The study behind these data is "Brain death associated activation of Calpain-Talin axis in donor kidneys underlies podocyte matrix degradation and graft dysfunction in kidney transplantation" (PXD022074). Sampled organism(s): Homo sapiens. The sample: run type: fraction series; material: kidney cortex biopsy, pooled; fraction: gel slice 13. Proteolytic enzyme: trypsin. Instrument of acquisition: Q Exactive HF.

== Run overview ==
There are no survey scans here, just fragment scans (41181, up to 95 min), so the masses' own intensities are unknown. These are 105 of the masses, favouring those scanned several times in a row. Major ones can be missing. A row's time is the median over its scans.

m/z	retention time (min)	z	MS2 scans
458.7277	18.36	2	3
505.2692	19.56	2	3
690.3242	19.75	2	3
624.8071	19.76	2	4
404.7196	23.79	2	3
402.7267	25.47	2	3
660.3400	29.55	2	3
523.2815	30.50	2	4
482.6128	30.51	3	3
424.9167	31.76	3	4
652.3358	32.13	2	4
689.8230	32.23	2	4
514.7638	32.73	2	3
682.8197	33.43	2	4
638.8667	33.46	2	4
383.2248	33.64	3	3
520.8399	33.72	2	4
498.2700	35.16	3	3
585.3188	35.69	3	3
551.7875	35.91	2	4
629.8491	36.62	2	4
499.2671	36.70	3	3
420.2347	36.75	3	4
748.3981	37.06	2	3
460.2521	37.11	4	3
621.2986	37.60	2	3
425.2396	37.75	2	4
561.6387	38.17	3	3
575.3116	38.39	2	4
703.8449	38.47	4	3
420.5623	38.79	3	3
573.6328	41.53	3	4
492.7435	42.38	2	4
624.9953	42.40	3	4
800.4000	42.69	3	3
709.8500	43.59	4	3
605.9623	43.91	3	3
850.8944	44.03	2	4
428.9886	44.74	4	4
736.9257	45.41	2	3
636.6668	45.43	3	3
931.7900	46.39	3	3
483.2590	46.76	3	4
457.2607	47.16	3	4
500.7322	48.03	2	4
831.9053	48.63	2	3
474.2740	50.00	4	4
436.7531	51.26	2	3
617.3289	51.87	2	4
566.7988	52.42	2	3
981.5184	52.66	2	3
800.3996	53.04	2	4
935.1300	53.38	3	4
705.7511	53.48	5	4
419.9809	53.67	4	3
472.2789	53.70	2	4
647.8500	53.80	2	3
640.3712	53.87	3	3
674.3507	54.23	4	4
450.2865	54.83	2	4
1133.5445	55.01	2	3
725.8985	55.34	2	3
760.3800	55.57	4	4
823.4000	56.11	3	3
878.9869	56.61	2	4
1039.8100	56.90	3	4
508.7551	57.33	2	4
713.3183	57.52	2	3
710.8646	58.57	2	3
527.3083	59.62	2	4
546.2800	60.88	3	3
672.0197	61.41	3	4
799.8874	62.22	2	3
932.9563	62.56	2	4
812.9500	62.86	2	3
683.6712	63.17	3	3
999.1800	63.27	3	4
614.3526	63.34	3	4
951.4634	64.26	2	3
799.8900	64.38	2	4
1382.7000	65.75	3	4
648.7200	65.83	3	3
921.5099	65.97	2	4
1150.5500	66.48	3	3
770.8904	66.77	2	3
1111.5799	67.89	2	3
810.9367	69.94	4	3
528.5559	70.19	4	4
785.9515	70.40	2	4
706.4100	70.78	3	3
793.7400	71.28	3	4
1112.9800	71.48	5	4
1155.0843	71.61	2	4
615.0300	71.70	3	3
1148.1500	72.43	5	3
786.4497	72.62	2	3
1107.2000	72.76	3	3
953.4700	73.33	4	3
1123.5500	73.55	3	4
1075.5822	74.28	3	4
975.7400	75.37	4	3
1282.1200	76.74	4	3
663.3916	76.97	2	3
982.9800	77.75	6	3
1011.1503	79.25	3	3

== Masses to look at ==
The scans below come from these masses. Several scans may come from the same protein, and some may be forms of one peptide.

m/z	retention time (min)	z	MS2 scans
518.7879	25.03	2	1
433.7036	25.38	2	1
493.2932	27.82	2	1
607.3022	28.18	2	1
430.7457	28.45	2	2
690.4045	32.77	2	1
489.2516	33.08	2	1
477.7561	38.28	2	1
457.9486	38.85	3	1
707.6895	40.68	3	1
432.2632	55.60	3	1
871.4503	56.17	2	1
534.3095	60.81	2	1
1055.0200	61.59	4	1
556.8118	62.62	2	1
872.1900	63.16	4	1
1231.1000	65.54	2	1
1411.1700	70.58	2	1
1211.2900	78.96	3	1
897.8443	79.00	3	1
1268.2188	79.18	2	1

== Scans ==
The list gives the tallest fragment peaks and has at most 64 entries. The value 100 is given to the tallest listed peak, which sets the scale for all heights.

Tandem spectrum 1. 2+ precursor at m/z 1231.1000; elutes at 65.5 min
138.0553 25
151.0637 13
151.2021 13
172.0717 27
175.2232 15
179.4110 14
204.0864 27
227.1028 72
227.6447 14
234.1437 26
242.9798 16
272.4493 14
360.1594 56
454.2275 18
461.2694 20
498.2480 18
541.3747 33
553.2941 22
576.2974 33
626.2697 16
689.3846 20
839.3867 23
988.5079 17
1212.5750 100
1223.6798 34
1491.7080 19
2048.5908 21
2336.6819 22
Fragment annotation: 234.1437 y2 | 461.2694 y4 | 576.2974 y5 | 689.3846 y6 | 172.0717 b2 | 626.2697 b6 | 839.3867 b8 | 1491.7080 y13-NH3 | 454.2275 int PELN | 553.2941 int PELNV
Best hit: NGDPELNVIQNYN(+0.98)EGIIDNLSK via the M+1 peak
Match confidence: 0.40
Close rivals: NGDPELNVIQN(+0.98)YNEGIIDNLSK via the M+1 peak (0.35); NGDPELNVIQNYNEGIIDNLSK via the M+2 peak (0.05)
The 1 Da shift has two readings: isotope or deamidation.

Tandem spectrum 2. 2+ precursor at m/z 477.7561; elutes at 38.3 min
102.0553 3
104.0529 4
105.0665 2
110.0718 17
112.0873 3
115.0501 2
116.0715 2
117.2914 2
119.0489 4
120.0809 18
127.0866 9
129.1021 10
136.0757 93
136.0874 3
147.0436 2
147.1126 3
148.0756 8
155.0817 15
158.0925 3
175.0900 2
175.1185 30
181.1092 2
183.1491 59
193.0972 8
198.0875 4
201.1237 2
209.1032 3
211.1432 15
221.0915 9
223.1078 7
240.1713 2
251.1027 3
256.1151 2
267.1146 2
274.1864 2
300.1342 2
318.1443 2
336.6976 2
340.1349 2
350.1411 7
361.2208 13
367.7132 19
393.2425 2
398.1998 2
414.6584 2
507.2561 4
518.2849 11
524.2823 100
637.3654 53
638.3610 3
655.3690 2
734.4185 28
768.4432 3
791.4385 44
Fragment annotation: 175.1185 y1 | 274.1864 y2 | 361.2208 y3 | 524.2823 y4 | 637.3654 y5 | 734.4185 y6 | 367.7132 y6++ | 791.4385 y7 | 221.0915 b2 | 318.1443 b3 | 158.0925 y1-NH3 | 507.2561 y4-NH3 | 300.1342 b3-H2O | 193.0972 a2 | 127.0866 int GP-CO | 155.0817 int GP | 183.1491 int PI-CO | 211.1432 int PI | 223.1078 int YS-CO | 251.1027 int YS | 112.0873 immonium R-NH3 | 136.0757 immonium Y
Best hit: YGPIYSVR
Match confidence: 0.99

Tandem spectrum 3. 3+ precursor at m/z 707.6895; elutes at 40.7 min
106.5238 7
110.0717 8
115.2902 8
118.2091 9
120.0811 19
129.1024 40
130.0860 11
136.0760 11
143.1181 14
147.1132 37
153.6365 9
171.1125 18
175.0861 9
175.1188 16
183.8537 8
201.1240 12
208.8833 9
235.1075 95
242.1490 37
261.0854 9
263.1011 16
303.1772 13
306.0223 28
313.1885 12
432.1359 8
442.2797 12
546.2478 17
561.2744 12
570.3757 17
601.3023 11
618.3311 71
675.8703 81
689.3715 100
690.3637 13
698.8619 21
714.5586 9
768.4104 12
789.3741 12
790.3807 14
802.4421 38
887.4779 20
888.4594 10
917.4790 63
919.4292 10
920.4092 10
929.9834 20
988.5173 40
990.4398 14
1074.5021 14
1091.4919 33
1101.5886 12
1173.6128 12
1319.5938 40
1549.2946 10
Fragment annotation: 147.1132 y1 | 618.3311 y5 | 689.3715 y6 | 802.4421 y7 | 917.4790 y8 | 929.9834 y17++ | 263.1011 b2 | 990.4398 b9 | 1091.4919 b10 | 546.2478 b10++ | 1319.5938 b12 | 129.1024 y1-H2O | 130.0860 y1-NH3 | 601.3023 y5-NH3 | 235.1075 a2 | 120.0811 immonium F
Best hit: DFSGRPQMATLDIASNNRK
Match confidence: 0.90
Further peaks fit a co-eluting peptide: VAAALTAMDKPLGR (2+), giving 171.1125 b2 | 175.1188 y1 | 242.1490 b3 | 313.1885 b4 | 442.2797 y4 | 887.4779 y8 | 988.5173 y9

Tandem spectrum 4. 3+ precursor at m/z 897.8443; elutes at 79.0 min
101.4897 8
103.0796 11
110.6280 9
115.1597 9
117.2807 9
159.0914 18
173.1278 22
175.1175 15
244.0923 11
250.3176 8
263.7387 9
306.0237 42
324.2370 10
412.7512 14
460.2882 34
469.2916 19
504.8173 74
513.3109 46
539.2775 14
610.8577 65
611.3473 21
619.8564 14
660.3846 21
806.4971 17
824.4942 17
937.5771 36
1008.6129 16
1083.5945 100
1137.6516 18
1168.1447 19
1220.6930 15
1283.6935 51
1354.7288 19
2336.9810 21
Fragment annotation: 175.1175 y1 | 1083.5945 y9 | 1283.6935 y11 | 1354.7288 y12 | 513.3109 b5 | 824.4942 b8 | 412.7512 b8++ | 937.5771 b9 | 469.2916 b9++ | 1008.6129 b10 | 504.8173 b10++ | 1137.6516 b11 | 619.8564 b12++ | 460.2882 b9-H2O++ | 1220.6930 b12-H2O | 610.8577 b12-H2O++ | 611.3473 b12-NH3++ | 660.3846 b13-H2O++ | 539.2775 int PALQE | 159.0914 immonium W
Best hit: RAVSVPLTLAETVASLWPALQELAR
Match confidence: 0.90

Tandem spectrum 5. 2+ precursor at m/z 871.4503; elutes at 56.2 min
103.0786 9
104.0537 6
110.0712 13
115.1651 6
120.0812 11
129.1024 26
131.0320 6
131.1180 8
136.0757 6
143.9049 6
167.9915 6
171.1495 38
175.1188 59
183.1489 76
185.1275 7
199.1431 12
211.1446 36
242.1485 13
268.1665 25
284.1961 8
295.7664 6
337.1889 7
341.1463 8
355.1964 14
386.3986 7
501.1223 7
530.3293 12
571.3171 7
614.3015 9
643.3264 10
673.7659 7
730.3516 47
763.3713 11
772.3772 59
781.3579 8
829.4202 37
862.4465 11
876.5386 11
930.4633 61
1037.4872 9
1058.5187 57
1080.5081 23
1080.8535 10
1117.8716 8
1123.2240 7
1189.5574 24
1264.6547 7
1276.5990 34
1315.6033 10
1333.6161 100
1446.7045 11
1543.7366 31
Fragment annotation: 175.1188 y1 | 643.3264 y5 | 730.3516 y6 | 829.4202 y7 | 930.4633 y8 | 1058.5187 y9 | 1189.5574 y10 | 1276.5990 y11 | 1333.6161 y12 | 1446.7045 y13 | 1543.7366 y14 | 772.3772 y14++ | 199.1431 b2 | 1315.6033 y12-H2O | 763.3713 y14-H2O++ | 171.1495 a2 | 862.4465 precursor-H2O++ | 183.1489 int PL-CO | 211.1446 int PL | 268.1665 int PLG | 355.1964 int PLGS | 104.0537 immonium M | 120.0812 immonium F | 136.0757 immonium Y
Best hit: VVPLGSMQTVSGYTFR
Match confidence: 0.99

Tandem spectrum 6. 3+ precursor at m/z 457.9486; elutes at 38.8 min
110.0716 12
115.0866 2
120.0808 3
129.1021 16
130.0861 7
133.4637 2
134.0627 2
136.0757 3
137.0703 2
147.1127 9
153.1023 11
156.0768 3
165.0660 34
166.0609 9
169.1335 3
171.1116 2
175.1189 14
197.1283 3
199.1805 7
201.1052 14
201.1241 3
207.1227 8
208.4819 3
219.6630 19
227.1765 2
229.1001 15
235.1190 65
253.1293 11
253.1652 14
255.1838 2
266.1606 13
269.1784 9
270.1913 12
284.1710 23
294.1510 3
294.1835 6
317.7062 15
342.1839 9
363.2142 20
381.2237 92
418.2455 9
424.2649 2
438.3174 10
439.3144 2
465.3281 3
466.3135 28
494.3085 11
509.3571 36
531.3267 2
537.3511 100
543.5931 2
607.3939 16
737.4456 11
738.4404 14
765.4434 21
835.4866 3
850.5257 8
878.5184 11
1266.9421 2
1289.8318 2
Fragment annotation: 147.1127 y1 | 284.1710 y2 | 381.2237 y3 | 494.3085 y4 | 607.3939 y5 | 738.4404 y6 | 835.4866 y7 | 418.2455 y7++ | 270.1913 b2 | 466.3135 b4 | 537.3511 b5 | 269.1784 b5++ | 317.7062 b6++ | 765.4434 b7 | 878.5184 b8 | 129.1021 y1-H2O | 130.0861 y1-NH3 | 266.1606 y2-H2O | 363.2142 y3-H2O | 253.1652 b2-NH3 | 175.1189 b3-H2O++ | 438.3174 a4 | 509.3571 a5 | 737.4456 a7 | 169.1335 int PV-CO | 171.1116 int VA | 197.1283 int PV | 199.1805 int LI-CO | 201.1052 int PM-CO | 207.1227 int PH-CO | 227.1765 int LI | 229.1001 int PM | 235.1190 int PH | 342.1839 int PML | 424.2649 int RPVA | 110.0716 immonium H
Best hit: LRPVAPMLIPHK
Match confidence: 0.99

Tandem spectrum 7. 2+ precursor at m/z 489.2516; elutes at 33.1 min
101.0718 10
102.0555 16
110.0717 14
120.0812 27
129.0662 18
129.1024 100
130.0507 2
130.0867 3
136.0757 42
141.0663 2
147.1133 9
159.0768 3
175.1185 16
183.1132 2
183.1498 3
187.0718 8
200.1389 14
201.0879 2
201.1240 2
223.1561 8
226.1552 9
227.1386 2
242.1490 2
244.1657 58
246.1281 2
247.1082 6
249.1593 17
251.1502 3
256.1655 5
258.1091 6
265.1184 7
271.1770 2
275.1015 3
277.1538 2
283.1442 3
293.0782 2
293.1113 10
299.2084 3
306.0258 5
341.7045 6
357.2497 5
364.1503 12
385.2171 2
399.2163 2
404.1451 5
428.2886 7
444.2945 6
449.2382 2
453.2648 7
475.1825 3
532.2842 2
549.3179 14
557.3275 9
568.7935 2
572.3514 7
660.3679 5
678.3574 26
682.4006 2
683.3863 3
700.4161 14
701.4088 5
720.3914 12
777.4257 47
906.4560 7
Fragment annotation: 147.1133 y1 | 244.1657 y2 | 357.2497 y3 | 428.2886 y4 | 557.3275 y5 | 720.3914 y6 | 906.4560 y8 | 129.0662 b2 | 258.1091 b3 | 129.1024 y1-H2O | 130.0867 y1-NH3 | 226.1552 y2-H2O | 227.1386 y2-NH3 | 101.0718 a2 | 364.1503 int YEA | 102.0555 immonium E | 136.0757 immonium Y
Best hit: AGEYEALPK
Match confidence: 0.99

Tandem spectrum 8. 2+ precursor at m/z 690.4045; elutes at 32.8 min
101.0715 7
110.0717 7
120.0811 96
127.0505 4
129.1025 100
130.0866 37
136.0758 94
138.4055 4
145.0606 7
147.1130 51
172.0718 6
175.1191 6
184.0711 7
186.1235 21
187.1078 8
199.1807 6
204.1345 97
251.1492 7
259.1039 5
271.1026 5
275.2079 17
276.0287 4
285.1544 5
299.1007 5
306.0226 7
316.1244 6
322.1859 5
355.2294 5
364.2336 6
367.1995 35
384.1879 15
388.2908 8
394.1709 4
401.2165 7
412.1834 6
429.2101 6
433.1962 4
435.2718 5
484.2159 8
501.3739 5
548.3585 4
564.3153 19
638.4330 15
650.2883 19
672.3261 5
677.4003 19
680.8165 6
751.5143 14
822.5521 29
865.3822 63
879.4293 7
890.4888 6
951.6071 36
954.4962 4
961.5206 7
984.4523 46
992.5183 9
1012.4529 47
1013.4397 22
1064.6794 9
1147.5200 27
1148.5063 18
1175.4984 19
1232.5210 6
Fragment annotation: 147.1130 y1 | 275.2079 y2 | 388.2908 y3 | 501.3739 y4 | 638.4330 y5 | 751.5143 y6 | 822.5521 y7 | 951.6071 y8 | 1064.6794 y9 | 145.0606 b2 | 316.1244 b4 | 429.2101 b5 | 879.4293 b9 | 992.5183 b10 | 129.1025 y1-H2O | 130.0866 y1-NH3 | 127.0505 b2-H2O | 184.0711 b3-H2O | 299.1007 b4-NH3 | 412.1834 b5-NH3 | 401.2165 a5 | 259.1039 int SGN | 285.1544 int GNL | 322.1859 int AIH | 364.2336 int IHI | 435.2718 int AIHI | 110.0717 immonium H
Best hit: GSGNLEAIHIIKK
Match confidence: 0.99

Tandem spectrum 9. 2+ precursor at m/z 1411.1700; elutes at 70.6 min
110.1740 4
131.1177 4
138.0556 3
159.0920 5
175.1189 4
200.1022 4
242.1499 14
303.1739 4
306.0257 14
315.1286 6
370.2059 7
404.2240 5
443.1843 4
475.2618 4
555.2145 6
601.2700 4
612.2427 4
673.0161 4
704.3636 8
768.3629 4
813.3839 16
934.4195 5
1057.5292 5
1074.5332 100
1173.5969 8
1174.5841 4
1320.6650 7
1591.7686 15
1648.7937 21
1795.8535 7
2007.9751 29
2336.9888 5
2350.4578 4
Fragment annotation: 175.1189 y1 | 303.1739 y3 | 404.2240 y4 | 475.2618 y5 | 704.3636 y8 | 1074.5332 y11 | 1173.5969 y12 | 1320.6650 y13 | 1591.7686 y16 | 1648.7937 y17 | 1795.8535 y18 | 2007.9751 y20 | 242.1499 b2 | 370.2059 b3 | 813.3839 b7 | 200.1022 int QA | 315.1286 int QAD | 443.1843 int QQAD | 159.0920 immonium W
Best hit: LQQADWAPDFGPSSFVPSWGATATGAR via the M+1 peak
Match confidence: 0.99

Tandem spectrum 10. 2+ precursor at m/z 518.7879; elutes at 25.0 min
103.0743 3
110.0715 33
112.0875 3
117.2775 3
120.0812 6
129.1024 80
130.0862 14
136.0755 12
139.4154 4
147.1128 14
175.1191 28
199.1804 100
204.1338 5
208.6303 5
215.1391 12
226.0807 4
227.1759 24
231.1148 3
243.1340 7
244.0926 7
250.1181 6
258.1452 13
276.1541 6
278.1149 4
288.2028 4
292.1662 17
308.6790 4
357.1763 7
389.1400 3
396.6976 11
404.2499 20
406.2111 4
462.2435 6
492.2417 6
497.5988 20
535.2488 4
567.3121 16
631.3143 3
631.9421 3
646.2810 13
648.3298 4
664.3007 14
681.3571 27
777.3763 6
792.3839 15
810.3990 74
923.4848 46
Fragment annotation: 147.1128 y1 | 276.1541 y2 | 404.2499 y3 | 567.3121 y4 | 681.3571 y5 | 810.3990 y6 | 923.4848 y7 | 462.2435 y7++ | 227.1759 b2 | 129.1024 y1-H2O | 130.0862 y1-NH3 | 258.1452 y2-H2O | 792.3839 y6-H2O | 396.6976 y6-H2O++ | 199.1804 a2 | 215.1391 int LE-CO | 226.0807 int EN-H2O | 243.1340 int LE | 244.0926 int EN | 250.1181 int NY-CO | 278.1149 int NY | 292.1662 int YK | 357.1763 int LEN | 406.2111 int NYK | 535.2488 int ENYK | 136.0755 immonium Y
Best hit: ILENYKEK
Match confidence: 0.99

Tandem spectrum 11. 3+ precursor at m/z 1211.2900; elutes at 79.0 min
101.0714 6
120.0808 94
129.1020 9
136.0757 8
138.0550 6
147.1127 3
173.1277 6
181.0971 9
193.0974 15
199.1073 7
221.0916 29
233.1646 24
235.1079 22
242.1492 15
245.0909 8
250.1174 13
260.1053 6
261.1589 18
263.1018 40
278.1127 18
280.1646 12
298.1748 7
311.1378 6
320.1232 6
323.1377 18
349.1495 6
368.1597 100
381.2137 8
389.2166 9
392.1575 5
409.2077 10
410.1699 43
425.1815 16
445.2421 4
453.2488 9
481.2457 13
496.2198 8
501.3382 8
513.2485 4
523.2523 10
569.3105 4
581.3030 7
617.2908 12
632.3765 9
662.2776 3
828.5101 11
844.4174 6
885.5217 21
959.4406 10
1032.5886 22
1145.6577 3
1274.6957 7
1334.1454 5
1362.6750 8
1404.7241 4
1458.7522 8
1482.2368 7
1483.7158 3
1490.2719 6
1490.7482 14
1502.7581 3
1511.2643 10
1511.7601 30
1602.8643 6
Fragment annotation: 147.1127 y1 | 261.1589 y2 | 445.2421 y4 | 569.3105 y10++ | 129.1020 y1-H2O | 101.0714 immonium Q
Best hit: LNQDLGSALHLVREC(+57.02)STEMARLLDTILHSPNK
Match confidence: 0.35

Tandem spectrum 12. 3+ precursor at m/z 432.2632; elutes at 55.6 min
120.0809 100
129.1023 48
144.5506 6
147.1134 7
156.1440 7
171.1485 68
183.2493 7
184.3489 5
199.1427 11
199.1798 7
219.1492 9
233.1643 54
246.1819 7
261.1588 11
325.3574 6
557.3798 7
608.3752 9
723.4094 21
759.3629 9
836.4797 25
Fragment annotation: 147.1134 y1 | 246.1819 y2 | 608.3752 y5 | 723.4094 y6 | 836.4797 y7 | 199.1427 b2 | 129.1023 y1-H2O | 171.1485 a2 | 233.1643 int FL-CO | 261.1588 int FL | 120.0809 immonium F
Best hit: VVFLIDSFKVK
Match confidence: 0.95

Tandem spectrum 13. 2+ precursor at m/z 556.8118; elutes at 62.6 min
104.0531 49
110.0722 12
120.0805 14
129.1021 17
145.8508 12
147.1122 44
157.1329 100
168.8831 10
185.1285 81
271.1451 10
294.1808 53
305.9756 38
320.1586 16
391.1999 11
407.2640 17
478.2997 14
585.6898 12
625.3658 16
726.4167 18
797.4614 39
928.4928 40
Fragment annotation: 147.1122 y1 | 294.1808 y2 | 407.2640 y3 | 478.2997 y4 | 625.3658 y5 | 726.4167 y6 | 797.4614 y7 | 928.4928 y8 | 185.1285 b2 | 129.1021 y1-H2O | 157.1329 a2 | 320.1586 int ATF | 104.0531 immonium M | 120.0805 immonium F
Best hit: LAMATFALFK
Match confidence: 0.99

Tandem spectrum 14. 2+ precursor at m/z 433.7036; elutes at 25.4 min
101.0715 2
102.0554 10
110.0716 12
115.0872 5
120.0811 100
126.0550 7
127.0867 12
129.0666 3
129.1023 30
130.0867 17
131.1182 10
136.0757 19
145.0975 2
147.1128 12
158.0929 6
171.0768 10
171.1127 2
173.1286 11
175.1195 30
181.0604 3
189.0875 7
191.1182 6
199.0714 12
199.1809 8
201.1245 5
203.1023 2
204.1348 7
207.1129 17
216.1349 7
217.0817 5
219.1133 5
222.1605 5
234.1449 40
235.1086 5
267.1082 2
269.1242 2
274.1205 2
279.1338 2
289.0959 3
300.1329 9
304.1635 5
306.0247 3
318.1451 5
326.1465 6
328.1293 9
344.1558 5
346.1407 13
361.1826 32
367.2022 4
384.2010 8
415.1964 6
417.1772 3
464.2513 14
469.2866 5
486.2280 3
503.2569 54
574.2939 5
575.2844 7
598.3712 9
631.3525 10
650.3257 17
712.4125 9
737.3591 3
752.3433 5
Fragment annotation: 175.1195 y1 | 304.1635 y2 | 361.1826 y3 | 503.2569 y5 | 650.3257 y6 | 737.3591 y7 | 217.0817 b2 | 158.0929 y1-NH3 | 344.1558 y3-NH3 | 415.1964 y4-NH3 | 486.2280 y5-NH3 | 199.0714 b2-H2O | 346.1407 b3-H2O | 417.1772 b4-H2O | 102.0554 a1 | 189.0875 a2 | 101.0715 int AG-CO | 129.0666 int AG | 191.1182 int FA-CO | 207.1129 int SF-CO | 219.1133 int FA | 235.1086 int SF | 120.0811 immonium F
Best hit: ESFAAGER
Match confidence: 0.99

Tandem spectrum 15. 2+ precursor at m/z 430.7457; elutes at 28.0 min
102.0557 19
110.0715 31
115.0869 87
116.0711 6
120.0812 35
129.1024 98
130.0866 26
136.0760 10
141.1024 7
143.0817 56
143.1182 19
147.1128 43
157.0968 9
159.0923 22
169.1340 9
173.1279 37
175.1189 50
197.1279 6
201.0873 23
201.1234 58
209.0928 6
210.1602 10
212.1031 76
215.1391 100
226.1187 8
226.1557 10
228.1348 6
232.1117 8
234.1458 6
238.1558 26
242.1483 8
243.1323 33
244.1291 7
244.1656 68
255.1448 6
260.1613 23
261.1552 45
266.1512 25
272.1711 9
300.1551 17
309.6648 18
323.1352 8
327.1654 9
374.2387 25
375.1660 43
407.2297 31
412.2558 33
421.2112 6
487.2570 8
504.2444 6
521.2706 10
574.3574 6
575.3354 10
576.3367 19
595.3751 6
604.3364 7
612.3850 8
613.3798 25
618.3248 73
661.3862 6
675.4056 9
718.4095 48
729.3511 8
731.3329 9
Fragment annotation: 147.1128 y1 | 261.1552 y2 | 374.2387 y3 | 244.1656 y4++ | 574.3574 y5 | 661.3862 y6 | 718.4095 y7 | 143.0817 b2 | 487.2570 b6 | 129.1024 y1-H2O | 130.0866 y1-NH3 | 244.1291 y2-NH3 | 115.0869 a2
Best hit: AAGSSLLNK
Match confidence: 0.99

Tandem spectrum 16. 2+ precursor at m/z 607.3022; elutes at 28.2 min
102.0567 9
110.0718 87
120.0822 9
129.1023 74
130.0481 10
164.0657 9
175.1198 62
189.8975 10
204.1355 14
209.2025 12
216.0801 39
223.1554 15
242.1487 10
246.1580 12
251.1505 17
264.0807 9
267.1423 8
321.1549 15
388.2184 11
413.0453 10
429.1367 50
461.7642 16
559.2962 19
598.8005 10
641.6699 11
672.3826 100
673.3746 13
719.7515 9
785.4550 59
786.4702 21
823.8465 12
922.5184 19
Fragment annotation: 175.1198 y1 | 246.1580 y2 | 559.2962 y5 | 672.3826 y6 | 785.4550 y7 | 922.5184 y8 | 461.7642 y8++ | 429.1367 b3 | 264.0807 a2 | 223.1554 int HL-CO | 242.1487 int IQ | 251.1505 int HL | 110.0718 immonium H
Best hit: C(+57.02)MHLIQQGAR
Match confidence: 0.99

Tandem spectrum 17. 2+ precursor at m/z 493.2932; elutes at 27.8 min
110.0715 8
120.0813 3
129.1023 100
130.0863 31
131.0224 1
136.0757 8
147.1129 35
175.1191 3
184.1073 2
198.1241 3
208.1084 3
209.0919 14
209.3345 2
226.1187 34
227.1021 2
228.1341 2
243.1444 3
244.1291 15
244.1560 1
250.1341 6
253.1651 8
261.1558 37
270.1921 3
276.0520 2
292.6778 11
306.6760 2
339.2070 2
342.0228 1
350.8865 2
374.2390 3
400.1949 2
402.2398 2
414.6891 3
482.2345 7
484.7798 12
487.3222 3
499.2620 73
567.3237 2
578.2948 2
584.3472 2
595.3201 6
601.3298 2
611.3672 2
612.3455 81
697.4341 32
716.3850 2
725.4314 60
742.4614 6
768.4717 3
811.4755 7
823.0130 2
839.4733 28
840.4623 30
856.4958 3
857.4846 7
Fragment annotation: 147.1129 y1 | 261.1558 y2 | 374.2390 y3 | 487.3222 y4 | 270.1921 b2 | 499.2620 b4 | 250.1341 b4++ | 612.3455 b5 | 306.6760 b5++ | 725.4314 b6 | 839.4733 b7 | 129.1023 y1-H2O | 130.0863 y1-NH3 | 243.1444 y2-H2O | 244.1291 y2-NH3 | 253.1651 b2-NH3 | 482.2345 b4-NH3 | 595.3201 b5-NH3 | 584.3472 a5 | 697.4341 a6 | 811.4755 a7 | 484.7798 precursor-NH3++ | 228.1341 int LN
Best hit: IRNDLLNK
Match confidence: 0.99

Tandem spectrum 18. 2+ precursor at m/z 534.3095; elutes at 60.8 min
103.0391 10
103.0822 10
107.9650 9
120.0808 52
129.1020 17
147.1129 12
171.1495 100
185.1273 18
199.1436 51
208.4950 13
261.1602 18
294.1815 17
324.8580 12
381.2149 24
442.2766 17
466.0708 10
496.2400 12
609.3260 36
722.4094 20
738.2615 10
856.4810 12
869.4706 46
Compared with scan 12, this peptide measures about 227.16 Da lighter. Shared peaks include that scan's b2 and y1. Moved by the same mass: scan 12's y5 to 381.2149 (y3 here), y6 to 496.2400 (y4 here), y7 to 609.3260 (y5 here).
Fragment annotation: 147.1129 y1 | 294.1815 y2 | 381.2149 y3 | 496.2400 y4 | 609.3260 y5 | 722.4094 y6 | 869.4706 y7 | 199.1436 b2 | 129.1020 y1-H2O | 171.1495 a2 | 261.1602 int FL | 120.0808 immonium F
Best hit: VVFLIDSFK
Match confidence: 0.99

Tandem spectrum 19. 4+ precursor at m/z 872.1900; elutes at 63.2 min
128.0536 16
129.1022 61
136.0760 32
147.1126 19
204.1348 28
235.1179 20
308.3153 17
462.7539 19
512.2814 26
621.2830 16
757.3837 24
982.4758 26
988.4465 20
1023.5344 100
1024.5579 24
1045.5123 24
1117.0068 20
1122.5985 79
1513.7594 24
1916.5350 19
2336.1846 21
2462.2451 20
Fragment annotation: 147.1126 y1 | 1513.7594 y14 | 757.3837 y14++ | 1045.5123 y19++ | 2462.2451 y22 | 1023.5344 b9 | 512.2814 b9++ | 1122.5985 b10 | 129.1022 y1-H2O | 1117.0068 y20-NH3++ | 235.1179 int PH | 136.0760 immonium Y
Best hit: VPDRLEELAVIC(+57.02)ANYDIPHIVNNAYGVQSSK via the M+1 peak
Match confidence: 0.50
Close rivals: VPDRLEELAVIC(+57.02)AN(+0.98)YDIPHIVNNAYGVQSSK (0.10)
The 1 Da shift has two readings: isotope or deamidation.

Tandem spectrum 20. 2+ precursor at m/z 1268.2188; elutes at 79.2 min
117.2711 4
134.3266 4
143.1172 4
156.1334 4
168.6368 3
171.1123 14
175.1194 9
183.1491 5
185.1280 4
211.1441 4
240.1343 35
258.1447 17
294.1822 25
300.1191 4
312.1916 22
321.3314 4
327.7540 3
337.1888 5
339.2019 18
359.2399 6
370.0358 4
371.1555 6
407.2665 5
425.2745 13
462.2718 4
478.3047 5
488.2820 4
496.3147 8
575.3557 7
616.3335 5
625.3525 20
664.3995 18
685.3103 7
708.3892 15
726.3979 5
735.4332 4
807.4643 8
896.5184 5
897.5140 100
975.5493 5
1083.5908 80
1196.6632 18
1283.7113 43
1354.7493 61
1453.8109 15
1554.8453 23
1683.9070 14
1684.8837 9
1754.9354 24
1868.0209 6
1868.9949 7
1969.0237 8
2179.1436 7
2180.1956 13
Against scan 4, the neutral mass is about 156.09 Da lighter. The peaks in common include scan 4's y1, y9, y11 and y12.
Fragment annotation: 175.1194 y1 | 359.2399 y3 | 488.2820 y4 | 616.3335 y5 | 897.5140 y8 | 1083.5908 y9 | 1196.6632 y10 | 1283.7113 y11 | 1354.7493 y12 | 1453.8109 y13 | 1554.8453 y14 | 1683.9070 y15 | 1754.9354 y16 | 1868.0209 y17 | 171.1123 b2 | 258.1447 b3 | 240.1343 b3-H2O | 339.2019 b4-H2O | 143.1172 a2 | 183.1491 int PL-CO | 185.1280 int LA | 211.1441 int PL | 294.1822 int PLT-H2O | 312.1916 int PLT | 425.2745 int PLTL | 496.3147 int PLTLA | 625.3525 int PLTLAE
Best hit: AVSVPLTLAETVASLWPALQELAR
Match confidence: 0.99

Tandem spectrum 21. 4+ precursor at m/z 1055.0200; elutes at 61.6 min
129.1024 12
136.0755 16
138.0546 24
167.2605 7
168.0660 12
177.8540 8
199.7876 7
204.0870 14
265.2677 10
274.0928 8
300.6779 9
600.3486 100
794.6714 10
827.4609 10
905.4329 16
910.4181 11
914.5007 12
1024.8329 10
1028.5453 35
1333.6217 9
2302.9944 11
Fragment annotation: 1333.6217 y23++ | 600.3486 b6 | 300.6779 b6++ | 129.1024 y1-H2O | 136.0755 immonium Y
Best hit: KFGPLGWNIPYEFNSADFSASVQFIQNHLDEC(+57.02)DIKK via the M+2 peak
Match confidence: 0.45

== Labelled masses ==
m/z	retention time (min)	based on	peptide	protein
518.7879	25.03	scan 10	ILENYKEK	CYP17A1
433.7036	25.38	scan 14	ESFAAGER	SEPSECS
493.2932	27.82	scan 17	IRNDLLNK	CYP17A1
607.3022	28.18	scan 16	C(+57.02)MHLIQQGAR	SEPSECS
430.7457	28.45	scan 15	AAGSSLLNK	SEPSECS
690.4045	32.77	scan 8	GSGNLEAIHIIKK	CCT2
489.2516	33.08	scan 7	AGEYEALPK	FTCD
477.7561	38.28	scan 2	YGPIYSVR	CYP17A1
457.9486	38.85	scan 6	LRPVAPMLIPHK	CYP17A1
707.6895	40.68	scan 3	DFSGRPQMATLDIASNNRK	CYP17A1
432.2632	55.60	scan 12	VVFLIDSFKVK	CYP17A1
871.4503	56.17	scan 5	VVPLGSMQTVSGYTFR	SEPSECS
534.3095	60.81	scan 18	VVFLIDSFK	CYP17A1
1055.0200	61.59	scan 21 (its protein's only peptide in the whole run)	KFGPLGWNIPYEFNSADFSASVQFIQNHLDEC(+57.02)DIKK via the M+2 peak (only a guess)	DNAH8, if the peptide is right (rests on one peptide)
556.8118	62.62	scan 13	LAMATFALFK	CYP17A1
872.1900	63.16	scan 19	VPDRLEELAVIC(+57.02)ANYDIPHIVNNAYGVQSSK via the M+1 peak (only a guess)	SEPSECS, if the peptide is right
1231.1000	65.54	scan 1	NGDPELNVIQNYN(+0.98)EGIIDNLSK via the M+1 peak (uncertain)	CYP17A1
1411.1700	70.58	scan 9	LQQADWAPDFGPSSFVPSWGATATGAR via the M+1 peak	FTCD
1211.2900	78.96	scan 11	LNQDLGSALHLVREC(+57.02)STEMARLLDTILHSPNK (only a guess)	-
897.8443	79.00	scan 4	RAVSVPLTLAETVASLWPALQELAR	FTCD
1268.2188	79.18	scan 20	AVSVPLTLAETVASLWPALQELAR	FTCD

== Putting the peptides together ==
- Scans 1, 2, 3, 6, 10, 12, 13, 17 and 18: 9 peptides of Steroid 17-alpha-hydroxylase/17,20 lyase (CYP17A1, P05093). These scans cover residues 60-67, 92-110, 127-136, 190-211, 238-253, 363-374 and 482-492 of its 508 residues.
- Scans 4, 7, 9 and 20: 4 peptides of Formimidoyltransferase-cyclodeaminase (FTCD, O95954). These scans cover residues 143-151, 153-179 and 446-470 of its 541 residues.
- Scans 5, 14, 15 and 16: 4 peptides of O-phosphoseryl-tRNA(Sec) selenium transferase (SEPSECS, Q9HD40). These scans cover residues 4-11, 108-116, 262-271 and 405-420 of its 501 residues. Scan 19 may belong here too.